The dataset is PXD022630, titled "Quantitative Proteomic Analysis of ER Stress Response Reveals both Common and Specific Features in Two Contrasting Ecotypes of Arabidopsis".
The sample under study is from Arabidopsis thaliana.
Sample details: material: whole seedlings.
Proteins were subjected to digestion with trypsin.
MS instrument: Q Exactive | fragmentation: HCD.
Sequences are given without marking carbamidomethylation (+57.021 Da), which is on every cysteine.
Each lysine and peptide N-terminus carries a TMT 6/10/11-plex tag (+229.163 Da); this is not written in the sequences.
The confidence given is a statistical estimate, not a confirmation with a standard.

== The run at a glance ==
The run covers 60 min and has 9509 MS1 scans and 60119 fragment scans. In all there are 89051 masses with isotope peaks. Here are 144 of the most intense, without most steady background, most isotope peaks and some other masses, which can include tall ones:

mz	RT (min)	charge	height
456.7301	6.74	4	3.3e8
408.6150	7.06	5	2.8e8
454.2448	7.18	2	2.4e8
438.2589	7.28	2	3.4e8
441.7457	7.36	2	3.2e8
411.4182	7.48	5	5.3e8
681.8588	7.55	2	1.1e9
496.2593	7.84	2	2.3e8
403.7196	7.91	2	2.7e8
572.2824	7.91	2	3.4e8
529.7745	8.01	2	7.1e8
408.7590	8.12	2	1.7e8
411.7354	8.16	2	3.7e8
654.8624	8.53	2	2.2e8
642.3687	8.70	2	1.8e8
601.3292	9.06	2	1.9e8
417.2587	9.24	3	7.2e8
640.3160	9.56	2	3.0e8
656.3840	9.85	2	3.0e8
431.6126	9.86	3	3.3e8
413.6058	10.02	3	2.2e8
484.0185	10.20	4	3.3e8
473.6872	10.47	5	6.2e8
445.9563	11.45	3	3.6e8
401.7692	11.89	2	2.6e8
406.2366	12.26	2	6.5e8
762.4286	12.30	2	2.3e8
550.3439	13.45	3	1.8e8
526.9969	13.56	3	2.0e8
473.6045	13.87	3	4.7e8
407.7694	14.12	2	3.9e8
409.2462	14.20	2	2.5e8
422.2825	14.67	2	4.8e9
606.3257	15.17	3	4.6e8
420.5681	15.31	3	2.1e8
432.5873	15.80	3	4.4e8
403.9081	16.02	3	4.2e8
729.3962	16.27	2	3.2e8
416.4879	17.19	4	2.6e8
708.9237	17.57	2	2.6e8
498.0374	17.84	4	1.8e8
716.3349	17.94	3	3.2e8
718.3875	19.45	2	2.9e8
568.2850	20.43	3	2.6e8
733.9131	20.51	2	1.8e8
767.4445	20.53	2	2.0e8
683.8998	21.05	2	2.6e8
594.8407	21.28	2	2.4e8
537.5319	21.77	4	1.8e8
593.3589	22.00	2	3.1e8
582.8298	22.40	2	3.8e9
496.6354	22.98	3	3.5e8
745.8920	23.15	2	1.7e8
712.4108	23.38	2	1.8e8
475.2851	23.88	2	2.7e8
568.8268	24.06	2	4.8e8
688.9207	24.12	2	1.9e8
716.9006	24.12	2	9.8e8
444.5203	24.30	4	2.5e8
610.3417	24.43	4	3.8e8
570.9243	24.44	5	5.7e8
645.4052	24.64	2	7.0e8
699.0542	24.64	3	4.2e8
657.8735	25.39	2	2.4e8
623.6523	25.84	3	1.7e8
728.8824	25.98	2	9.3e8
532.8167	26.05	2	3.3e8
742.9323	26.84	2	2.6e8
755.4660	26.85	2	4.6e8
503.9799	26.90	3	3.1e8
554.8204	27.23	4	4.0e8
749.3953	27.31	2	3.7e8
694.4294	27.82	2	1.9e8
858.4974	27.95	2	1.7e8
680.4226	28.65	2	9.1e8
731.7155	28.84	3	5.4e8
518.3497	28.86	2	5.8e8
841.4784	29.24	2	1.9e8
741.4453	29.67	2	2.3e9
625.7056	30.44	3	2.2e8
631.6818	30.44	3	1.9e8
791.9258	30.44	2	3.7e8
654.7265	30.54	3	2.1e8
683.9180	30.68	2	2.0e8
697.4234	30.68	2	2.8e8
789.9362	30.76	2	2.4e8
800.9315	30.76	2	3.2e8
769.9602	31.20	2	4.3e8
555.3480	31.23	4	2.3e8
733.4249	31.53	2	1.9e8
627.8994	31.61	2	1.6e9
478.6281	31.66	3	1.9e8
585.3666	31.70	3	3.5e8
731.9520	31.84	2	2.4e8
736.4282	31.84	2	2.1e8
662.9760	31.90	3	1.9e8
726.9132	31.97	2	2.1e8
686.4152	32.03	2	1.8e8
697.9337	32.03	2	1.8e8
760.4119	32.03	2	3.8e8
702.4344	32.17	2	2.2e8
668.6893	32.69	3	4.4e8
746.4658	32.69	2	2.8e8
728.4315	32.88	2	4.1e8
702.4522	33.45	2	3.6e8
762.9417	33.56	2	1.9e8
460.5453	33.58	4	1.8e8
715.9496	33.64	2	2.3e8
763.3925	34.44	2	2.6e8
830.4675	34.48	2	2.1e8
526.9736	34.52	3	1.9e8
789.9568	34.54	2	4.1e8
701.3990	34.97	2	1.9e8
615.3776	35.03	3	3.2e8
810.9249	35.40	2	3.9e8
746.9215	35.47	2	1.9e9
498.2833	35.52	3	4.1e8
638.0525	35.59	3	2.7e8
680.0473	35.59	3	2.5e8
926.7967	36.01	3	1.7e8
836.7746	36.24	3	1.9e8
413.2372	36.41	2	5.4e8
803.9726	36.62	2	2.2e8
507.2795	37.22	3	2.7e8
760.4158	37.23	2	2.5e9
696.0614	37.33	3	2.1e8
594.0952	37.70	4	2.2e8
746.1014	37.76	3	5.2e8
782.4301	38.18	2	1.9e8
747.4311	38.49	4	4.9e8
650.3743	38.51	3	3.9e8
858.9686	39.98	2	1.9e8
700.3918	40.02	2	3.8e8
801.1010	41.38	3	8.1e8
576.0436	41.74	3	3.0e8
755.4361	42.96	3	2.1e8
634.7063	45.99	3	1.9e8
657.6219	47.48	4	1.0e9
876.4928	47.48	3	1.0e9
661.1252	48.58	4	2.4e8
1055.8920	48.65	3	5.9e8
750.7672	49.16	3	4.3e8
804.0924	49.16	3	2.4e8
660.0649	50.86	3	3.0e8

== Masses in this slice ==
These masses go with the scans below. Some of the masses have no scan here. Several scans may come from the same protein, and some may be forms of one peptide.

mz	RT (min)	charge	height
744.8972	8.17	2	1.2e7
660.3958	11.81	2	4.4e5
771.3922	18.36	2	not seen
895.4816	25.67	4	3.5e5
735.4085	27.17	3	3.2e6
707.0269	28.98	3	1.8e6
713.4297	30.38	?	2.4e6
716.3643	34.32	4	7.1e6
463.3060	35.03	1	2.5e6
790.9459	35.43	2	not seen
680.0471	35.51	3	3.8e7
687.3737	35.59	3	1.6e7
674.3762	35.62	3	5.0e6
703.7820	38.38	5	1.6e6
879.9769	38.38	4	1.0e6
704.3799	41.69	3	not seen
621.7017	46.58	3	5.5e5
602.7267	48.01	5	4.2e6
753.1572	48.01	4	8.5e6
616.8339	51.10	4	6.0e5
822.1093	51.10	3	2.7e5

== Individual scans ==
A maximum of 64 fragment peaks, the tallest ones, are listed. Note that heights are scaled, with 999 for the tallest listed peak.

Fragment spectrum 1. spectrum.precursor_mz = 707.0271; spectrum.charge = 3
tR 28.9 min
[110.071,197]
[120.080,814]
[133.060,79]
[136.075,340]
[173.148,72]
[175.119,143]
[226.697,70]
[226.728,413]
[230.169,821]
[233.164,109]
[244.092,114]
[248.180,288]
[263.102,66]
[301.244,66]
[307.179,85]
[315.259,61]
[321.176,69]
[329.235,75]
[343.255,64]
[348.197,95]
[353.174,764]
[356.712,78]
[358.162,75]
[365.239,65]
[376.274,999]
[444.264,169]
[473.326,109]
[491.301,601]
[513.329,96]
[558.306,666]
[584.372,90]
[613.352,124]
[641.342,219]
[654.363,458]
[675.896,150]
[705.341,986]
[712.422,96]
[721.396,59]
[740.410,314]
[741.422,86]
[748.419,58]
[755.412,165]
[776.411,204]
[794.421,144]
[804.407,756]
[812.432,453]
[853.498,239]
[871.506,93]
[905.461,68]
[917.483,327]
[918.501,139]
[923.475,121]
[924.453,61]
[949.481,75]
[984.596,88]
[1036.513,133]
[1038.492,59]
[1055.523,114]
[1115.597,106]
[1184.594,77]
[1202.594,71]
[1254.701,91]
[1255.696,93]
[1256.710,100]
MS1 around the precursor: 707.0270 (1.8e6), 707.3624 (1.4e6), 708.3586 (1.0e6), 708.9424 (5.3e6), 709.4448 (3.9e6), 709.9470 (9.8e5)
Candidates, best first:
1. VN[+0.9840]NM[+15.9949]VLFDQGTYDK: 0.95
Labelled peaks:
| m/z | ion |
|---|---|
| 376.274 | y1 |
| 705.341 | b4 |
| 230.169 | whole tag |
| 120.080 | imm. F |
| 804.407 | b5 |
| 558.306 | b3 |
| 491.301 | y2 |
| 654.363 | y3 |
| 812.432 | y5 |
| 136.075 | imm. Y |
| 917.483 | b6 |
| 740.410 | b5-CH4SO |
| 853.498 | b6-CH4SO |
| 641.342 | b4-CH4SO |
| 776.411 | a5 |
| 444.264 | b2 |
| 755.412 | y4 |
| 794.421 | y5-H2O |
| 918.501 | b6 isotope |
| 923.475 | y6-NH3 |
| 244.092 | internal DQ |
| 1055.523 | y7 |
| 1115.597 | b8-CH4SO |
| 741.422 | b5-CH4SO isotope |
| 329.235 | b1 |
| 1202.594 | y8 |
| 263.102 | internal FD |
| 301.244 | a1 |
| 1038.492 | y7-NH3 |

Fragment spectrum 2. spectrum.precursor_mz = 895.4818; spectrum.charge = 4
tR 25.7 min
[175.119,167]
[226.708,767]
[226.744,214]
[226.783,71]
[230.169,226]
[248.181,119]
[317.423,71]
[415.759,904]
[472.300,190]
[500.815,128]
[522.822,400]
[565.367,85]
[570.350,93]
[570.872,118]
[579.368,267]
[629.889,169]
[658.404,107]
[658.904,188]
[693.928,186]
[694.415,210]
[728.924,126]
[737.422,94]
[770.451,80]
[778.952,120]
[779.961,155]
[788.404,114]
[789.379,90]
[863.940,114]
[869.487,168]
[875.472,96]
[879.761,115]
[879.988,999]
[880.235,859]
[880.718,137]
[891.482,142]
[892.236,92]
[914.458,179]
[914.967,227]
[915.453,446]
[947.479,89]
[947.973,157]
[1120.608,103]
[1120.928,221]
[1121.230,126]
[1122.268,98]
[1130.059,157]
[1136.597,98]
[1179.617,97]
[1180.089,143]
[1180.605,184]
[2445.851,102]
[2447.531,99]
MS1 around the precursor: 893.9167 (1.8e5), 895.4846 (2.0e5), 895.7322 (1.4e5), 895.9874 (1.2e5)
Candidates, best first:
1. KQDITITGASTLPKDEVDTM[+15.9949]VQEAER: 0.90
Labelled peaks:
| m/z | ion |
|---|---|
| 415.759 | b3++ |
| 915.453 | y8-CH4SO |
| 522.822 | b5++ |
| 579.368 | b6++ |
| 230.169 | whole tag |
| 472.300 | b4++ |
| 693.928 | b9++ |
| 629.889 | b7++ |
| 175.119 | y1 |
| 728.924 | b10-NH3++ |
| 778.952 | b11-H2O++ |
| 658.404 | b8++ |
| 737.422 | b10++ |
| 570.350 | b6-H2O++ |

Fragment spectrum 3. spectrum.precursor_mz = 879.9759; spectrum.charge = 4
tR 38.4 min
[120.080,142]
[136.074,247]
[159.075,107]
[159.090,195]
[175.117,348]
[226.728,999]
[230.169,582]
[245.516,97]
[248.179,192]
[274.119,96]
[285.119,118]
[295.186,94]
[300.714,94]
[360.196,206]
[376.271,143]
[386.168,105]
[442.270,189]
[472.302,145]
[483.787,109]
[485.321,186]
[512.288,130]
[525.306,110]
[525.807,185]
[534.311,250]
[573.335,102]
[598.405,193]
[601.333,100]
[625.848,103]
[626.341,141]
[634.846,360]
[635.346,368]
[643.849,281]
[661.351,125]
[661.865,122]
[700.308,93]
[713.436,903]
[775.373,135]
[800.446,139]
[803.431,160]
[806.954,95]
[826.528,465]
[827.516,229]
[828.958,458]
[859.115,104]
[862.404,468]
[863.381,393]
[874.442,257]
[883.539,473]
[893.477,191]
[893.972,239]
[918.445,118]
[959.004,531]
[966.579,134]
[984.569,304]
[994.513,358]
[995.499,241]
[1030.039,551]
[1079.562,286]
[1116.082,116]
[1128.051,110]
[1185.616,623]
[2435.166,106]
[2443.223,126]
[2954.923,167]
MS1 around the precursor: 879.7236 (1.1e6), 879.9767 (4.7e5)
Candidates, best first:
1. VVGIDLGTTNSAVAAMEGGKPTIVTNAEGQR selected as M+2: 0.98
Labelled peaks:
| m/z | ion |
|---|---|
| 713.436 | b5 |
| 1185.616 | y11 |
| 230.169 | whole tag |
| 1030.039 | y18++ |
| 959.004 | y16++ |
| 883.539 | b7 |
| 826.528 | b6 |
| 828.958 | y14++ |
| 994.513 | y17++ |
| 175.117 | y1 |
| 984.569 | b8 |
| 1079.562 | y19++ |
| 874.442 | y8 |
| 893.972 | y15++ isotope |
| 360.196 | y3 |
| 598.405 | b4 |
| 893.477 | y15++ |
| 485.321 | b3 |
| 472.302 | internal GGK |
| 626.341 | internal PTIVTN |
| 800.446 | y13++ |
| 775.373 | y7 |
| 966.579 | b8-H2O |
| 159.075 | internal GT |
| 386.168 | internal AEGQ |
| 274.119 | internal AAM |

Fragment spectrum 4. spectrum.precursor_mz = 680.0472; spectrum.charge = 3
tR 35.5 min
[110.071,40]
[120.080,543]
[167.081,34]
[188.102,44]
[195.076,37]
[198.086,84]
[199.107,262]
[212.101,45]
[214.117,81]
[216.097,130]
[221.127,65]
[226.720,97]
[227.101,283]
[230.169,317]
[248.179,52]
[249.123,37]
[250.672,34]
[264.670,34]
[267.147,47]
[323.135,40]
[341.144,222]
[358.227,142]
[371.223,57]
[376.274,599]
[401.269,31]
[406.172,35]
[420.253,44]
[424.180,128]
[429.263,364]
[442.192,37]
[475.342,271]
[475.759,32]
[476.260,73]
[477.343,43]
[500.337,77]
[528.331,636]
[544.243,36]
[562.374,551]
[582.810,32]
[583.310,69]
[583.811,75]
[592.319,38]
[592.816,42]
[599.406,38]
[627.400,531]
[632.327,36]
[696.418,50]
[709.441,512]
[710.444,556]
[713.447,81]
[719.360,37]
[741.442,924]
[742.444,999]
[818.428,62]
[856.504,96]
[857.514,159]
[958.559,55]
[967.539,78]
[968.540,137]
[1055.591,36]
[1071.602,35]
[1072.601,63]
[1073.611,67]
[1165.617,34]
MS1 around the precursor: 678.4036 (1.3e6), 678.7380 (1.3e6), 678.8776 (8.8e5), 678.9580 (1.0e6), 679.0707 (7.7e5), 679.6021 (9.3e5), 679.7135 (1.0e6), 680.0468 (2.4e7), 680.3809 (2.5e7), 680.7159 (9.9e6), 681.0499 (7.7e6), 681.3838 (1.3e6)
Candidates, best first:
1. QAVVNPENTFFSVK: 0.99
Labelled peaks:
| m/z | ion |
|---|---|
| 741.442 | b5 |
| 528.331 | b3 |
| 376.274 | y1 |
| 562.374 | y3 |
| 120.080 | imm. F |
| 627.400 | b4 |
| 709.441 | y4 |
| 429.263 | b2 |
| 230.169 | whole tag |
| 227.101 | internal PE |
| 475.342 | y2 |
| 199.107 | internal PE-CO |
| 341.144 | internal NPE |
| 358.227 | b1 |
| 216.097 | internal NT |
| 856.504 | y5 |
| 198.086 | internal NT-H2O |
| 214.117 | internal VN |
| 713.447 | a5 |
| 967.539 | b7 |
| 500.337 | a3 |
| 221.127 | internal TF-CO |
| 212.101 | internal NP |
| 188.102 | internal NT-CO |
| 323.135 | internal NPE-H2O |
| 599.406 | a4 |
| 249.123 | internal TF |
| 442.192 | internal PENT |
| 1071.602 | y7 |
| 401.269 | a2 |

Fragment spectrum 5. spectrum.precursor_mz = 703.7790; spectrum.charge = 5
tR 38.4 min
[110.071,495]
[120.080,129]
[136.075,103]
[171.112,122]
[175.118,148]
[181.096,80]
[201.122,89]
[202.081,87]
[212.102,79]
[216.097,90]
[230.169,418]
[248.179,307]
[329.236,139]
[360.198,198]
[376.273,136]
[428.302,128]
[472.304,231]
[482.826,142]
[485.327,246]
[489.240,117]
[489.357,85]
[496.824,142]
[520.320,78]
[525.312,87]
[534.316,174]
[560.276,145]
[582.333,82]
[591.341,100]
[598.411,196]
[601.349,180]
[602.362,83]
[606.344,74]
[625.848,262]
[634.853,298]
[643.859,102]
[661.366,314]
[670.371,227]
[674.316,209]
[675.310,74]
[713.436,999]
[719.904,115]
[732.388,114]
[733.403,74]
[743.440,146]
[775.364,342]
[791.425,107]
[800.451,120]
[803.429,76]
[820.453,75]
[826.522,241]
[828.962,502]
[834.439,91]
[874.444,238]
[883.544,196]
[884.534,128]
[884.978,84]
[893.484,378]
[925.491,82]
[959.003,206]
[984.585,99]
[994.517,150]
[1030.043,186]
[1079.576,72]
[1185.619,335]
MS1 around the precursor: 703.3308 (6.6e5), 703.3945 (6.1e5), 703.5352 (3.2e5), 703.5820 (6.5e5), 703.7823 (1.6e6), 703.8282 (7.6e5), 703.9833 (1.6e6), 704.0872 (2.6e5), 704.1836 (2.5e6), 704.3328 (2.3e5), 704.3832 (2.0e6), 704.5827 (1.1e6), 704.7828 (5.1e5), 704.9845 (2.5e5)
Candidates, best first:
1. VVGIDLGTTNSAVAAMEGGKPTIVTNAEGQR: 0.99
Labelled peaks:
| m/z | ion |
|---|---|
| 713.436 | b5 |
| 828.962 | y14++ |
| 230.169 | whole tag |
| 893.484 | y15++ |
| 775.364 | y7 |
| 1185.619 | y11 |
| 485.327 | b3 |
| 826.522 | b6 |
| 874.444 | y8 |
| 472.304 | internal GGK |
| 674.316 | y6 |
| 959.003 | y16++ |
| 360.198 | y3 |
| 598.411 | b4 |
| 883.544 | b7 |
| 1030.043 | y18++ |
| 601.349 | internal EGGK |
| 994.517 | y17++ |
| 175.118 | y1 |
| 560.276 | y5 |
| 329.236 | b1 |
| 884.534 | b7 isotope |
| 428.302 | b2 |
| 171.112 | internal GI |
| 800.451 | y13++ |
| 489.240 | y4 |
| 984.585 | b8 |
| 216.097 | internal TN |
| 201.122 | internal VT |
| 202.081 | internal NS |
| 884.978 | y15-NH3++ |
| 602.362 | internal EGGK isotope |
| 820.453 | y14-NH3++ |
| 675.310 | y6 isotope |
| 1079.576 | y19++ |

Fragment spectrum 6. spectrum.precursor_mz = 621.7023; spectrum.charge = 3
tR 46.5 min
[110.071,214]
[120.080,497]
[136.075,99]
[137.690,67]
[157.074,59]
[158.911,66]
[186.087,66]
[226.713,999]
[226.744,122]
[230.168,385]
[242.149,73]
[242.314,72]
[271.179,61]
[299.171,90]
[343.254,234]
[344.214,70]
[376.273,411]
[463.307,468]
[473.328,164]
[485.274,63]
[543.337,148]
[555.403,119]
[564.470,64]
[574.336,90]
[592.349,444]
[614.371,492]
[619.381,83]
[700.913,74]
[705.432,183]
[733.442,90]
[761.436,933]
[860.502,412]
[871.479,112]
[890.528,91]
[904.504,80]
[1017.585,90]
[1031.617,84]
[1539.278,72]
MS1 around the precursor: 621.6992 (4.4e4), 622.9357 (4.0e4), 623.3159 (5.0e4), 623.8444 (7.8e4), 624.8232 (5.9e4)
Candidates, best first:
1. IEAAFVLGQLESK: 0.99
Labelled peaks:
| m/z | ion |
|---|---|
| 761.436 | b5 |
| 120.080 | imm. F |
| 614.371 | b4 |
| 463.307 | y2 |
| 592.349 | y3 |
| 860.502 | b6 |
| 376.273 | y1 |
| 230.168 | whole tag |
| 343.254 | b1 |
| 705.432 | y4 |
| 543.337 | b3 |
| 299.171 | internal LGQ |
| 733.442 | a5 |
| 574.336 | y3-H2O |
| 242.149 | internal QL |
| 344.214 | y4-H2O++ |
| 186.087 | internal GQ |

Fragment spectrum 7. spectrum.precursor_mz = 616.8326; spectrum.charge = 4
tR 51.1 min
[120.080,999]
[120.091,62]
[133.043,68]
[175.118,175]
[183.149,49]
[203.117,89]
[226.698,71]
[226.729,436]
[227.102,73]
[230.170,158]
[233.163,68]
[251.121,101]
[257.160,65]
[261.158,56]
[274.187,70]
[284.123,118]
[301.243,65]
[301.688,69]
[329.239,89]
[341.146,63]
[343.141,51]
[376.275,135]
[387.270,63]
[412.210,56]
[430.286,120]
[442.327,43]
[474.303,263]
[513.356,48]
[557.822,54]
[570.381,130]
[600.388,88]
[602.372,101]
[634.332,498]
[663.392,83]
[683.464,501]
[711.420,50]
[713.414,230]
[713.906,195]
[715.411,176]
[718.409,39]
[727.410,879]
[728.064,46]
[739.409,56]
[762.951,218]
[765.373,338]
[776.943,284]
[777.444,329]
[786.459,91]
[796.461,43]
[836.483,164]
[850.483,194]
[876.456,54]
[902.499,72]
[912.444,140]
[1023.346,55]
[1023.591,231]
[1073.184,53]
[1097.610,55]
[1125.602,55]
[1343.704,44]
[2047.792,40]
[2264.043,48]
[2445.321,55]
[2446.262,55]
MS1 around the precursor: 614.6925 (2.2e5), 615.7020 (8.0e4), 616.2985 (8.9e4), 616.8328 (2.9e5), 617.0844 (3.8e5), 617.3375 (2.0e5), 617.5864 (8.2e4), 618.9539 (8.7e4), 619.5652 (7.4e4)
Candidates, best first:
1. VTLGDSGVRPLEVFMCSIVR: 0.99
Labelled peaks:
| m/z | ion |
|---|---|
| 120.080 | imm. F |
| 727.410 | b12++ |
| 634.332 | y5 |
| 765.373 | y6 |
| 777.444 | b13++ isotope |
| 776.943 | b13++ |
| 474.303 | y4 |
| 850.483 | b14++ |
| 715.411 | b5 |
| 175.118 | y1 |
| 230.170 | whole tag |
| 912.444 | y7 |
| 430.286 | b2 |
| 329.239 | b1 |
| 600.388 | b4 |
| 274.187 | y2 |
| 133.043 | imm. C(cam) |
| 257.160 | y2-NH3 |
| 301.243 | a1 |
| 387.270 | y3 |
| 1097.610 | b9-NH3 |
| 557.822 | b9++ |
| 718.409 | b12-H2O++ |

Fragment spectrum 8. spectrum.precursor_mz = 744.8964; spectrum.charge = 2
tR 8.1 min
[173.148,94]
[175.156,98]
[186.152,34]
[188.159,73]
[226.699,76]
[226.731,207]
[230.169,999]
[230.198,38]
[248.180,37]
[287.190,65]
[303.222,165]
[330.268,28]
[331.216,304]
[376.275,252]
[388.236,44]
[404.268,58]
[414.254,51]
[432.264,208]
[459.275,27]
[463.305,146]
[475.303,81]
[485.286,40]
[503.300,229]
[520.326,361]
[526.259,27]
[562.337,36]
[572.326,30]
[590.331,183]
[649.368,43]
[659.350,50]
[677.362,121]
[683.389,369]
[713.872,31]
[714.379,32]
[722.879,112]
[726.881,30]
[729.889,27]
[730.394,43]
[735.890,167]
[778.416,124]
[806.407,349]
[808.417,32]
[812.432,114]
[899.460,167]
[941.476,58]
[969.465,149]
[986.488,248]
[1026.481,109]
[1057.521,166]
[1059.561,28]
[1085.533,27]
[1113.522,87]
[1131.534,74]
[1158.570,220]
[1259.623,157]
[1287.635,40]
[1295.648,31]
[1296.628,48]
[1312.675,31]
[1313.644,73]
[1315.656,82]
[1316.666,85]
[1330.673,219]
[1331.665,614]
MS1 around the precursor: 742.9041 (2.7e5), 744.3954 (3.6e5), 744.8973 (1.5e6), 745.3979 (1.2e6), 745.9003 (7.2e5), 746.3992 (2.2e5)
Candidates, best first:
1. TTASSEYGSK: 0.99
Labelled peaks:
| m/z | ion |
|---|---|
| 230.169 | whole tag |
| 683.389 | y4 |
| 520.326 | y3 |
| 806.407 | b6 |
| 331.216 | b1 |
| 376.275 | y1 |
| 986.488 | y7 |
| 503.300 | b3 |
| 1158.570 | y9 |
| 432.264 | b2 |
| 590.331 | b4 |
| 735.890 | parent-H2O++ |
| 899.460 | y6 |
| 1057.521 | y8 |
| 303.222 | a1 |
| 969.465 | b7 |
| 463.305 | y2 |
| 778.416 | a6 |
| 677.362 | b5 |
| 812.432 | y5 |
| 1026.481 | b8 |
| 1113.522 | b9 |
| 475.303 | a3 |
| 404.268 | a2 |
| 941.476 | a7 |
| 414.254 | b2-H2O |
| 659.350 | b5-H2O |
| 649.368 | a5 |
| 485.286 | b3-H2O |
| 562.337 | a4 |
| 572.326 | b4-H2O |
| 1085.533 | a9 |

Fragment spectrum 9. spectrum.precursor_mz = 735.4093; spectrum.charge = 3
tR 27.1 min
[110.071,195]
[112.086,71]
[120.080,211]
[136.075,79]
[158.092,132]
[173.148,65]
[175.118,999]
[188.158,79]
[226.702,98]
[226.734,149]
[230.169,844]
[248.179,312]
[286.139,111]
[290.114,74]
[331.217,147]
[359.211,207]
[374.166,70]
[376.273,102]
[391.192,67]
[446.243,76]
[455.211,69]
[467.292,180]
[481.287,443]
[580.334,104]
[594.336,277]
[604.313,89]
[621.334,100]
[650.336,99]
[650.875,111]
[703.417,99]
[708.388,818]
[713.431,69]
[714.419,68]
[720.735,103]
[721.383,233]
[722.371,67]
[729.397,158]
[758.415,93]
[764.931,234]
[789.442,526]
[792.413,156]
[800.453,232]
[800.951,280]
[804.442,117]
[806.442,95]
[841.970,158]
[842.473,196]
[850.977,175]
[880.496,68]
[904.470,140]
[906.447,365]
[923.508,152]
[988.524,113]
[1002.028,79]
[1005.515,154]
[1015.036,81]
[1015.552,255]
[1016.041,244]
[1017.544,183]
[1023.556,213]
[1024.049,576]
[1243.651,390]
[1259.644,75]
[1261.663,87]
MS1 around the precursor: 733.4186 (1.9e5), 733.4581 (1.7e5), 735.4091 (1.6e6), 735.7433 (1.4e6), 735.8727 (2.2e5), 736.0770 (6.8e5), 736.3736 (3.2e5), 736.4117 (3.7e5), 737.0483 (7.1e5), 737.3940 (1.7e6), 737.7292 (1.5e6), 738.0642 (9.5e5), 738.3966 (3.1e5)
Candidates, best first:
1. ESGTKPEIDLATITDR: 0.99
Labelled peaks:
| m/z | ion |
|---|---|
| 175.118 | y1 |
| 230.169 | whole tag |
| 708.388 | b9++ |
| 789.442 | y7 |
| 481.287 | b5++ |
| 1243.651 | y11 |
| 800.951 | y12++ |
| 594.336 | b7++ |
| 1015.552 | b15++ |
| 1016.041 | b15++ isotope |
| 764.931 | b10++ |
| 800.453 | b11++ |
| 359.211 | b1 |
| 842.473 | b12-H2O++ isotope |
| 1017.544 | y9 |
| 850.977 | b12++ |
| 841.970 | b12-H2O++ |
| 729.397 | parent-H2O+++ |
| 923.508 | y15++ |
| 331.217 | a1 |
| 904.470 | y8 |
| 158.092 | y1-NH3 |
| 650.875 | b8++ |
| 604.313 | b4 |
| 446.243 | b2 |
| 112.086 | imm. R-NH3 |
| 374.166 | y3-NH3 |
| 455.211 | internal PEID |
| 391.192 | y3 |

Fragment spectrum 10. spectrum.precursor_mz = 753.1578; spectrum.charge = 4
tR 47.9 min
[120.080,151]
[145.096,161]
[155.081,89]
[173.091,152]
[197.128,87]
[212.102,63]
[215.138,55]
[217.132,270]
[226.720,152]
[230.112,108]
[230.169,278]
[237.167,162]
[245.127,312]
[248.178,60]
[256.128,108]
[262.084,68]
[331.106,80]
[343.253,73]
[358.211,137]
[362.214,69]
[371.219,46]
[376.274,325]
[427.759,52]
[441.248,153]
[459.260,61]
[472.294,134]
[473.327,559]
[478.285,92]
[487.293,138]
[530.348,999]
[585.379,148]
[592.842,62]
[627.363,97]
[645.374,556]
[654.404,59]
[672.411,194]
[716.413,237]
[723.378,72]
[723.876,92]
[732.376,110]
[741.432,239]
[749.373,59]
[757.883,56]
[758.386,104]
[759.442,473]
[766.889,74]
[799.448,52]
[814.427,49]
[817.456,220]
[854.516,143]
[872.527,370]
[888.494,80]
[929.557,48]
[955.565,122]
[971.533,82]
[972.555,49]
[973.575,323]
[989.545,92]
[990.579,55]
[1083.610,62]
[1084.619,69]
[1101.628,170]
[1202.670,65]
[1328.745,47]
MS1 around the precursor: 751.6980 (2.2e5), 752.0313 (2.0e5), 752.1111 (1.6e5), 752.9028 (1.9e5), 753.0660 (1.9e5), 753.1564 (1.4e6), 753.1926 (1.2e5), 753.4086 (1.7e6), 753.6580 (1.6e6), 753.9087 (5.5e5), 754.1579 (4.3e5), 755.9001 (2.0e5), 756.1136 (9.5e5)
Candidates, best first:
1. IELSSLTQTNM[+15.9949]SLPFITATADGPK: 0.99
Labelled peaks:
| m/z | ion |
|---|---|
| 530.348 | y3 |
| 473.327 | y2 |
| 645.374 | y4 |
| 759.442 | b5 |
| 872.527 | b6 |
| 376.274 | y1 |
| 973.575 | b7 |
| 245.127 | internal PF |
| 230.169 | whole tag |
| 217.132 | internal PF-CO |
| 741.432 | b5-H2O |
| 716.413 | y5 |
| 817.456 | y6 |
| 672.411 | b4 |
| 1101.628 | b8 |
| 237.167 | y2++ |
| 145.096 | internal TA-CO |
| 173.091 | internal TA |
| 120.080 | imm. F |
| 585.379 | b3 |
| 854.516 | b6-H2O |
| 358.211 | internal LPF |
| 472.294 | b2 |
| 955.565 | b7-H2O |
| 230.112 | internal TQ |
| 627.363 | y4-H2O |
| 989.545 | y8 |
| 155.081 | internal GP |
| 197.128 | internal LT-H2O |
| 971.533 | y8-H2O |
| 888.494 | y7 |
| 343.253 | b1 |
| 1084.619 | b8-H2O isotope |
| 262.084 | internal NM[+15.9949] |
| 1202.670 | b9 |
| 212.102 | internal TQ-H2O |
| 1083.610 | b8-H2O |
| 459.260 | internal PFIT |
| 654.404 | b4-H2O |
| 215.138 | internal LT |
| 799.448 | y6-H2O |
| 1328.745 | y11-H2O |

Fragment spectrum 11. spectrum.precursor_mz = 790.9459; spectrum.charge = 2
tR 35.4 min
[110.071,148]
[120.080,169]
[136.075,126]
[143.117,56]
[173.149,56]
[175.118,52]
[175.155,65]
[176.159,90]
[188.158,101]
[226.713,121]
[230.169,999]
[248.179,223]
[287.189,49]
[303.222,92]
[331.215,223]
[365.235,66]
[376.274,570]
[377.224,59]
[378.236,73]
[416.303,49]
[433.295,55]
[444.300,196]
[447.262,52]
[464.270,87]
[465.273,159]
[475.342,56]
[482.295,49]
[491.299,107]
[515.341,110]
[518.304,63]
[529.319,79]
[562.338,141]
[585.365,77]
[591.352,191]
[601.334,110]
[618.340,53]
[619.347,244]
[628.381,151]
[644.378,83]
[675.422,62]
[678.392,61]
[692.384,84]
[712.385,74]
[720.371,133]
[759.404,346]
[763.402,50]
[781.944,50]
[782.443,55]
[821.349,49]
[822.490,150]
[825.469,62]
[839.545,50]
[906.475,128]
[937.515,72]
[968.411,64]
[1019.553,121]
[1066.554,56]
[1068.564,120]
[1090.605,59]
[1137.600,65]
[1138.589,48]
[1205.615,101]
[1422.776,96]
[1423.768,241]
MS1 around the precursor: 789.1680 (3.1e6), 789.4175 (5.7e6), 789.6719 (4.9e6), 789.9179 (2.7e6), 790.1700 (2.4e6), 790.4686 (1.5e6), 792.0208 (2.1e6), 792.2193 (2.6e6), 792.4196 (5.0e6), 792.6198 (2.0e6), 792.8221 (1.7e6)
Candidates, best first:
1. TLAEDFLADK: 0.99
Labelled peaks:
| m/z | ion |
|---|---|
| 230.169 | whole tag |
| 376.274 | y1 |
| 759.404 | b5 |
| 331.215 | b1 |
| 444.300 | b2 |
| 120.080 | imm. F |
| 822.490 | y5 |
| 562.338 | y3 |
| 906.475 | b6 |
| 1019.553 | b7 |
| 515.341 | b3 |
| 491.299 | y2 |
| 1205.615 | b9 |
| 303.222 | a1 |
| 644.378 | b4 |
| 937.515 | y6 |
| 1137.600 | y8 |
| 675.422 | y4 |
| 1090.605 | b8 |
| 1066.554 | y7 |
| 782.443 | parent-NH3++ |
| 781.944 | parent-H2O++ |
| 416.303 | a2 |
| 1138.589 | y8 isotope |

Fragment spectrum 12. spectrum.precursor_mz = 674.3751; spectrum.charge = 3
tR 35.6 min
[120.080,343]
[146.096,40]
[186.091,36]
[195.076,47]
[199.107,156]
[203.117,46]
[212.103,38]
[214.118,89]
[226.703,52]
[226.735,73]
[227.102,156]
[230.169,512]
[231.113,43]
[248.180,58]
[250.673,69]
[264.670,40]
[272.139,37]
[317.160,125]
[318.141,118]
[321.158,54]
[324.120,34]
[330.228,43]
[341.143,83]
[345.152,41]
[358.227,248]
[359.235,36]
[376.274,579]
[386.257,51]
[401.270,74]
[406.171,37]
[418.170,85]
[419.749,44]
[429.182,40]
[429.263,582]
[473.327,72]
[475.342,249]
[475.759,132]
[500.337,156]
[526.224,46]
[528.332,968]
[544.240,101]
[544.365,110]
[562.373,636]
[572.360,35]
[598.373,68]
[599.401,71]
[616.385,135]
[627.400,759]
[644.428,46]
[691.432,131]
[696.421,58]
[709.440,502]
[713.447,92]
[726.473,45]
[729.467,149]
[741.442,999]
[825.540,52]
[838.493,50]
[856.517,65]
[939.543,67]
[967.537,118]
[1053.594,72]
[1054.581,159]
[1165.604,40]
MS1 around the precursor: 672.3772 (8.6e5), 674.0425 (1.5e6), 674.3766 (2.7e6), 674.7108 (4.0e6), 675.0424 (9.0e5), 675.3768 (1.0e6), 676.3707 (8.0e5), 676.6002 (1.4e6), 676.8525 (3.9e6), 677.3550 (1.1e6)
Relative to scan 4, the neutral mass is about 17.02 Da lighter. The peaks in common include scan 4's b3, b4, b5, b7, y1, y2, y3 and y4. Moved by the same mass: that scan's y7 to 1054.581.
Candidates, best first:
1. QAVVNPEN[-17.0265]TFFSVK: 0.75
Labelled peaks:
| m/z | ion |
|---|---|
| 741.442 | b5 |
| 528.332 | b3 |
| 627.400 | b4 |
| 562.373 | y3 |
| 429.263 | b2 |
| 376.274 | y1 |
| 230.169 | whole tag |
| 709.440 | y4 |
| 120.080 | imm. F |
| 475.342 | y2 |
| 358.227 | b1 |
| 1054.581 | y7 |
| 199.107 | internal PE-CO |
| 227.102 | internal PE |
| 500.337 | a3 |
| 691.432 | y4-H2O |
| 967.537 | b7 |
| 544.365 | y3-H2O |
| 713.447 | a5 |
| 214.118 | internal VN |
| 341.143 | internal NPE |
| 401.270 | a2 |
| 599.401 | a4 |
| 939.543 | y6-H2O |
| 838.493 | b6 |
| 419.749 | y5-H2O++ |
| 330.228 | a1 |
| 1165.604 | b9 |
| 212.103 | internal NP |
| 359.235 | b1 isotope |
| 324.120 | internal PEN[-17.0265] |

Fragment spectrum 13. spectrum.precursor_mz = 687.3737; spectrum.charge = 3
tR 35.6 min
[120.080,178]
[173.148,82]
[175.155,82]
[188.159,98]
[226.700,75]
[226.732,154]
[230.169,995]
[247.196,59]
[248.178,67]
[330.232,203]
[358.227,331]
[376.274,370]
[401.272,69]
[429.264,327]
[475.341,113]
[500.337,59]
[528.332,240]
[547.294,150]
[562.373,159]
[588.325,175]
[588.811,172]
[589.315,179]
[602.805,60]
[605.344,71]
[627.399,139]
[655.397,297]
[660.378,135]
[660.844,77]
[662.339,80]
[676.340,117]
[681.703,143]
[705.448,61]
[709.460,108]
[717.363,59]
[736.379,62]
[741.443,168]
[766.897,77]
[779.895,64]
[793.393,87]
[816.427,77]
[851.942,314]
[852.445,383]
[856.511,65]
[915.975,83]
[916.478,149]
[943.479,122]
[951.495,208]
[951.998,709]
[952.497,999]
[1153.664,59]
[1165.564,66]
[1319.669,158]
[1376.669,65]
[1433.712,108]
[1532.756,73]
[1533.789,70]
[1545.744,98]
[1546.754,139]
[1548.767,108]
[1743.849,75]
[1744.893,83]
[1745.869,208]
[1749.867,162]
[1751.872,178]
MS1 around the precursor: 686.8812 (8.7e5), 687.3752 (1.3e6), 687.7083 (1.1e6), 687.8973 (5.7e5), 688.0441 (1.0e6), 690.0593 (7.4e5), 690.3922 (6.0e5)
Compared with scan 4, the neutral mass is about 21.98 Da heavier. Shared peaks include scan 4's b2, b3, b4, b5, y1, y2, y3 and y5.
Candidates, best first:
1. QAVVNPENTFFSVK and a sodium ion in place of a proton (+21.982 Da), position not fixed by the fragments: 0.90
Labelled peaks:
| m/z | ion |
|---|---|
| 230.169 | whole tag |
| 852.445 | y13++ isotope |
| 376.274 | y1 |
| 358.227 | b1 |
| 429.264 | b2 |
| 851.942 | y13++ |
| 528.332 | b3 |
| 330.232 | a1 |
| 120.080 | imm. F |
| 741.443 | b5 |
| 562.373 | y3 |
| 1319.669 | y9 |
| 681.703 | parent-NH3+++ |
| 627.399 | b4 |
| 475.341 | y2 |
| 1433.712 | y10 |
| 816.427 | y12++ |
| 766.897 | y11++ |
| 401.272 | a2 |
| 856.511 | y5 |
| 602.805 | y8-H2O++ |
| 717.363 | y10++ |
| 500.337 | a3 |

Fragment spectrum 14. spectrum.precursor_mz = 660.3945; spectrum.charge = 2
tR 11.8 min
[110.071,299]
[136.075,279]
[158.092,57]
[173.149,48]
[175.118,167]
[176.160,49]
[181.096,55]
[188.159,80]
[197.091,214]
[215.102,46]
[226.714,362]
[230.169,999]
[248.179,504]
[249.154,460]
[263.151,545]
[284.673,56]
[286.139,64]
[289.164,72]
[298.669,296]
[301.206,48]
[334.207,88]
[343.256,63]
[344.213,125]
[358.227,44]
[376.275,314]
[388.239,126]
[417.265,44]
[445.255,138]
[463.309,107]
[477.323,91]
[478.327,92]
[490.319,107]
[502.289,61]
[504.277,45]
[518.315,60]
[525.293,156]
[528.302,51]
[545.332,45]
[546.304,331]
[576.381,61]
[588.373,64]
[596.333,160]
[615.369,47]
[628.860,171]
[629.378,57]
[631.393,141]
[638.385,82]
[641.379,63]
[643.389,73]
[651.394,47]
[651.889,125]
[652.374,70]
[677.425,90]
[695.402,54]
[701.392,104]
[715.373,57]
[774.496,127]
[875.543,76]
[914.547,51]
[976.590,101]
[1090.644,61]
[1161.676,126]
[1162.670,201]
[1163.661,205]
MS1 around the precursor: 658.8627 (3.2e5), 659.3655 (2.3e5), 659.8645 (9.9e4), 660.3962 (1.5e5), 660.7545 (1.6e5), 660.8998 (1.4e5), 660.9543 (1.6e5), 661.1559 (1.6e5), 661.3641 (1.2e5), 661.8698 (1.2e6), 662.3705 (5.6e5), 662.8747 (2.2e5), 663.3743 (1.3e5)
Candidates, best first:
1. NTTLPTSK: 0.85
Labelled peaks:
| m/z | ion |
|---|---|
| 230.169 | whole tag |
| 546.304 | b3 |
| 376.275 | y1 |
| 445.255 | b2 |
| 774.496 | y5 |
| 651.889 | parent-NH3++ |
| 344.213 | b1 |
| 463.309 | y2 |
| 976.590 | y7 |
| 875.543 | y6 |
| 643.389 | y4-H2O |
| 641.379 | b4-H2O |
| 518.315 | a3 |
| 528.302 | b3-H2O |
| 651.394 | parent-H2O++ |
| 417.265 | a2 |

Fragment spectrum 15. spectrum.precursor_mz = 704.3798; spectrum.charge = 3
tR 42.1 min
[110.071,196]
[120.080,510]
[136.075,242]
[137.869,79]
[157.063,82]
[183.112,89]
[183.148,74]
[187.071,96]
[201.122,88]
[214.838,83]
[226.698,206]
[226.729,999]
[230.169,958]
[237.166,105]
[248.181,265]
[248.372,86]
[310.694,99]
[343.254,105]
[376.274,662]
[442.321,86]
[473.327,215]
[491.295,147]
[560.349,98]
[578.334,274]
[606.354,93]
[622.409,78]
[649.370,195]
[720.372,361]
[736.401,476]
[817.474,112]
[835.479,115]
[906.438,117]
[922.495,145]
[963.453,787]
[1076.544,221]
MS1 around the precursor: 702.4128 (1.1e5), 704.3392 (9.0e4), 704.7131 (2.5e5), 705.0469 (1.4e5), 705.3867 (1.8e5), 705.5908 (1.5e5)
Candidates, best first:
1. FDIDAN[+0.9840]GILSVSASDK: 0.98
Labelled peaks:
| m/z | ion |
|---|---|
| 230.169 | whole tag |
| 963.453 | b7 |
| 376.274 | y1 |
| 120.080 | imm. F |
| 736.401 | y5 |
| 720.372 | b4 |
| 578.334 | y3 |
| 1076.544 | b8 |
| 649.370 | y4 |
| 491.295 | y2 |
| 922.495 | y7 |
| 906.438 | b6 |
| 835.479 | y6 |
| 187.071 | internal DA |
| 183.112 | internal LS-H2O |
| 201.122 | internal LS |

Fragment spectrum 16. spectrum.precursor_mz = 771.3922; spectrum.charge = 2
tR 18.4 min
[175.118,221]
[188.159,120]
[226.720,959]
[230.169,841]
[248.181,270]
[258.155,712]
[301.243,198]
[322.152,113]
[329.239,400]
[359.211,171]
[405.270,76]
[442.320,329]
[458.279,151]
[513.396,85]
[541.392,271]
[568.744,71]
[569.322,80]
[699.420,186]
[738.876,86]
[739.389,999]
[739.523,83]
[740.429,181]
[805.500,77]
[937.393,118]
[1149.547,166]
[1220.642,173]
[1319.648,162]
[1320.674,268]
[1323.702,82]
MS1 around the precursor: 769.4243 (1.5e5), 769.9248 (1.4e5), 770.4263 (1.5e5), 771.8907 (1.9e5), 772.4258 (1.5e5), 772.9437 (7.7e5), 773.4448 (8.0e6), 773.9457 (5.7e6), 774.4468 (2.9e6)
Candidates, best first:
1. VLVYTGNEDM[+15.9949]R: 0.99
Labelled peaks:
| m/z | ion |
|---|---|
| 739.389 | parent-CH4SO++ |
| 230.169 | whole tag |
| 258.155 | y2-CH4SO |
| 329.239 | b1 |
| 442.320 | b2 |
| 541.392 | b3 |
| 175.118 | y1 |
| 301.243 | a1 |
| 1220.642 | b9 |
| 1149.547 | y10-CH4SO |
| 937.393 | y8-CH4SO |
| 322.152 | y2 |
| 513.396 | a3 |
| 805.500 | b5 |

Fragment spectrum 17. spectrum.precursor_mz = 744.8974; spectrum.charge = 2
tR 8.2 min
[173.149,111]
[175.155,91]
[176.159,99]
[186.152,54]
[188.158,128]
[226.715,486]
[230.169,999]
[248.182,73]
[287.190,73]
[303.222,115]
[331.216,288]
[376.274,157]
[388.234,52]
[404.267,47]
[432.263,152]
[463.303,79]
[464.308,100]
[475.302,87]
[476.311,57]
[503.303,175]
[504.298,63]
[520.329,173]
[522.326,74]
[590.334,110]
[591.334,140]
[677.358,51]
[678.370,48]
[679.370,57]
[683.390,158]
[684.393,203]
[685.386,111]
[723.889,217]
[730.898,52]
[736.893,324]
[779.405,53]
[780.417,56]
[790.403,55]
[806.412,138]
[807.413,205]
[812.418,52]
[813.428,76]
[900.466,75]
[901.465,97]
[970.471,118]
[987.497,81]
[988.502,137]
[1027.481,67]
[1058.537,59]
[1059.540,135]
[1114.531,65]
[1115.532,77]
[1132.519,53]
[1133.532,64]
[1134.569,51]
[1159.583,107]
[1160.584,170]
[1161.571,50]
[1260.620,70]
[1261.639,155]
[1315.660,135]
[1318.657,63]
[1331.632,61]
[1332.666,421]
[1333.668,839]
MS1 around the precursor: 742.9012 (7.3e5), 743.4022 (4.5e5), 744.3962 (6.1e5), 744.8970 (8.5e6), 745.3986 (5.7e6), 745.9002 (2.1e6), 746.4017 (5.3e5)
Same precursor as scan 8 and at about the same time. Recurring here: scan 8's b4, b5, b6, y1, y2, y3, y4 and y5.
Candidates, best first:
1. TTASSEYGSK: 0.99
Labelled peaks:
| m/z | ion |
|---|---|
| 230.169 | whole tag |
| 331.216 | b1 |
| 503.303 | b3 |
| 520.329 | y3 |
| 683.390 | y4 |
| 376.274 | y1 |
| 432.263 | b2 |
| 806.412 | b6 |
| 303.222 | a1 |
| 590.334 | b4 |
| 475.302 | a3 |
| 463.303 | y2 |
| 504.298 | b3 isotope |
| 476.311 | a3 isotope |
| 812.418 | y5 |
| 677.358 | b5 |
| 404.267 | a2 |

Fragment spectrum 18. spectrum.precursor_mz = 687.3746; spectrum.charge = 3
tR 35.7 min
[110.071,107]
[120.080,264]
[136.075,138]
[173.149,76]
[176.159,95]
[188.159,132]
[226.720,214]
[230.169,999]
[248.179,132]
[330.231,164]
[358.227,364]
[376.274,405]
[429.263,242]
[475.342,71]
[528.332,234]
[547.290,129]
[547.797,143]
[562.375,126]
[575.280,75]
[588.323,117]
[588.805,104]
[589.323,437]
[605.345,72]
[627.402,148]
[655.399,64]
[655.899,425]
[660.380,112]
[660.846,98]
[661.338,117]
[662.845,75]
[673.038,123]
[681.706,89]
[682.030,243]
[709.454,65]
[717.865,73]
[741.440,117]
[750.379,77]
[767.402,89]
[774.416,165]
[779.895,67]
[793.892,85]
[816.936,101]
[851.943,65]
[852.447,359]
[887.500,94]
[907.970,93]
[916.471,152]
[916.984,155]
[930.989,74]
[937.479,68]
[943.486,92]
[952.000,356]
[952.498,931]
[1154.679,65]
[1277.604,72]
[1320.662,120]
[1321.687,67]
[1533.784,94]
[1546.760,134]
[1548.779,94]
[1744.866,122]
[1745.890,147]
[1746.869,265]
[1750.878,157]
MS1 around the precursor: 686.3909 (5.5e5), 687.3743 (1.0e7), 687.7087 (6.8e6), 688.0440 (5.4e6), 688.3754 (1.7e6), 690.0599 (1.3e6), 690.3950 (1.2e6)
Same precursor as scan 13 and at about the same time. Shared peaks include scan 13's b2, b3, b4, b5, y1, y2, y3 and y13++.
Candidates, best first:
1. QAVVNPENTFFSVK with a sodium ion in place of a proton (+21.982 Da) (unlocalised): 0.90
Labelled peaks:
| m/z | ion |
|---|---|
| 230.169 | whole tag |
| 376.274 | y1 |
| 358.227 | b1 |
| 120.080 | imm. F |
| 429.263 | b2 |
| 528.332 | b3 |
| 330.231 | a1 |
| 627.402 | b4 |
| 562.375 | y3 |
| 741.440 | b5 |
| 681.706 | parent-NH3+++ |
| 475.342 | y2 |
| 851.943 | y13++ |
| 709.454 | y4 |

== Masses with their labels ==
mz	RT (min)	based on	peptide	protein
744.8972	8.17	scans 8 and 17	TTASSEYGSK	Uncharacterized protein (A0A178VJL9)
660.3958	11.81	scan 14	NTTLPTSK	HSP70-7 (or a close relative)
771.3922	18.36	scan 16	VLVYTGNEDM[+15.9949]R	PDIL1-3
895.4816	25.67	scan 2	KQDITITGASTLPKDEVDTM[+15.9949]VQEAER	HSP70-7
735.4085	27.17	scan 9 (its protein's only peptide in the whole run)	ESGTKPEIDLATITDR	GID8 (rests on one peptide)
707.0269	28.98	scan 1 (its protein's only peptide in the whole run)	VN[+0.9840]NM[+15.9949]VLFDQGTYDK	RPS25B (rests on one peptide)
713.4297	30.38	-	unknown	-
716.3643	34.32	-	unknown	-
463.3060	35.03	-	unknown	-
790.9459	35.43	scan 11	TLAEDFLADK	PDIL1-3
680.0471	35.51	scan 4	QAVVNPENTFFSVK	HSP70-7 (or a close relative)
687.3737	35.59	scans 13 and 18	QAVVNPENTFFSVK + a sodium ion in place of a proton (+21.982 Da) (site open)	HSP70-7 (or a close relative)
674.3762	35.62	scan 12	QAVVNPEN[-17.0265]TFFSVK (uncertain)	HSP70-7 (or a close relative), if the peptide is right
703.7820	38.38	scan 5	VVGIDLGTTNSAVAAMEGGKPTIVTNAEGQR	HSP70-7 (or a close relative)
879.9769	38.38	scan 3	VVGIDLGTTNSAVAAMEGGKPTIVTNAEGQR selected as M+2	HSP70-7 (or a close relative)
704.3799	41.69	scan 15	FDIDAN[+0.9840]GILSVSASDK	HSP70-7
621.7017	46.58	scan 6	IEAAFVLGQLESK	Uncharacterized protein (A0A178VJL9)
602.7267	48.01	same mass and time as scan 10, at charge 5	IELSSLTQTNM[+15.9949]SLPFITATADGPK	HSP70-7 (or a close relative)
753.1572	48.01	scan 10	IELSSLTQTNM[+15.9949]SLPFITATADGPK	HSP70-7 (or a close relative)
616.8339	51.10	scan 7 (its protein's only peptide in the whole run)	VTLGDSGVRPLEVFMCSIVR	SAR1B (rests on one peptide)
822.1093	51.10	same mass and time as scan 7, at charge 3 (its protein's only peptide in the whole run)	VTLGDSGVRPLEVFMCSIVR	SAR1B (rests on one peptide)

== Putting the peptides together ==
- Scans 2, 3, 4, 5, 10, 13, 14, 15 and 18: 6 peptides of Heat shock 70 kDa protein 7, chloroplastic (HSP70-7, Q9LTX9). These scans cover residues 80-110, 133-146, 342-365, 486-493, 547-562 and 567-592 of its 718 residues. 4 of the peptides could also come from a close relative. Scan 12 may belong here too.
- Scans 6, 8 and 17: 2 peptides of Uncharacterized protein (AXX17_At3g56830, A0A178VJL9). These scans cover residues 160-169 and 262-274 of its 347 residues.
- Scans 11 and 16: 2 peptides of Protein disulfide isomerase-like 1-3 (PDIL1-3, Q8VX13). These scans cover residues 387-397 and 412-421 of its 579 residues.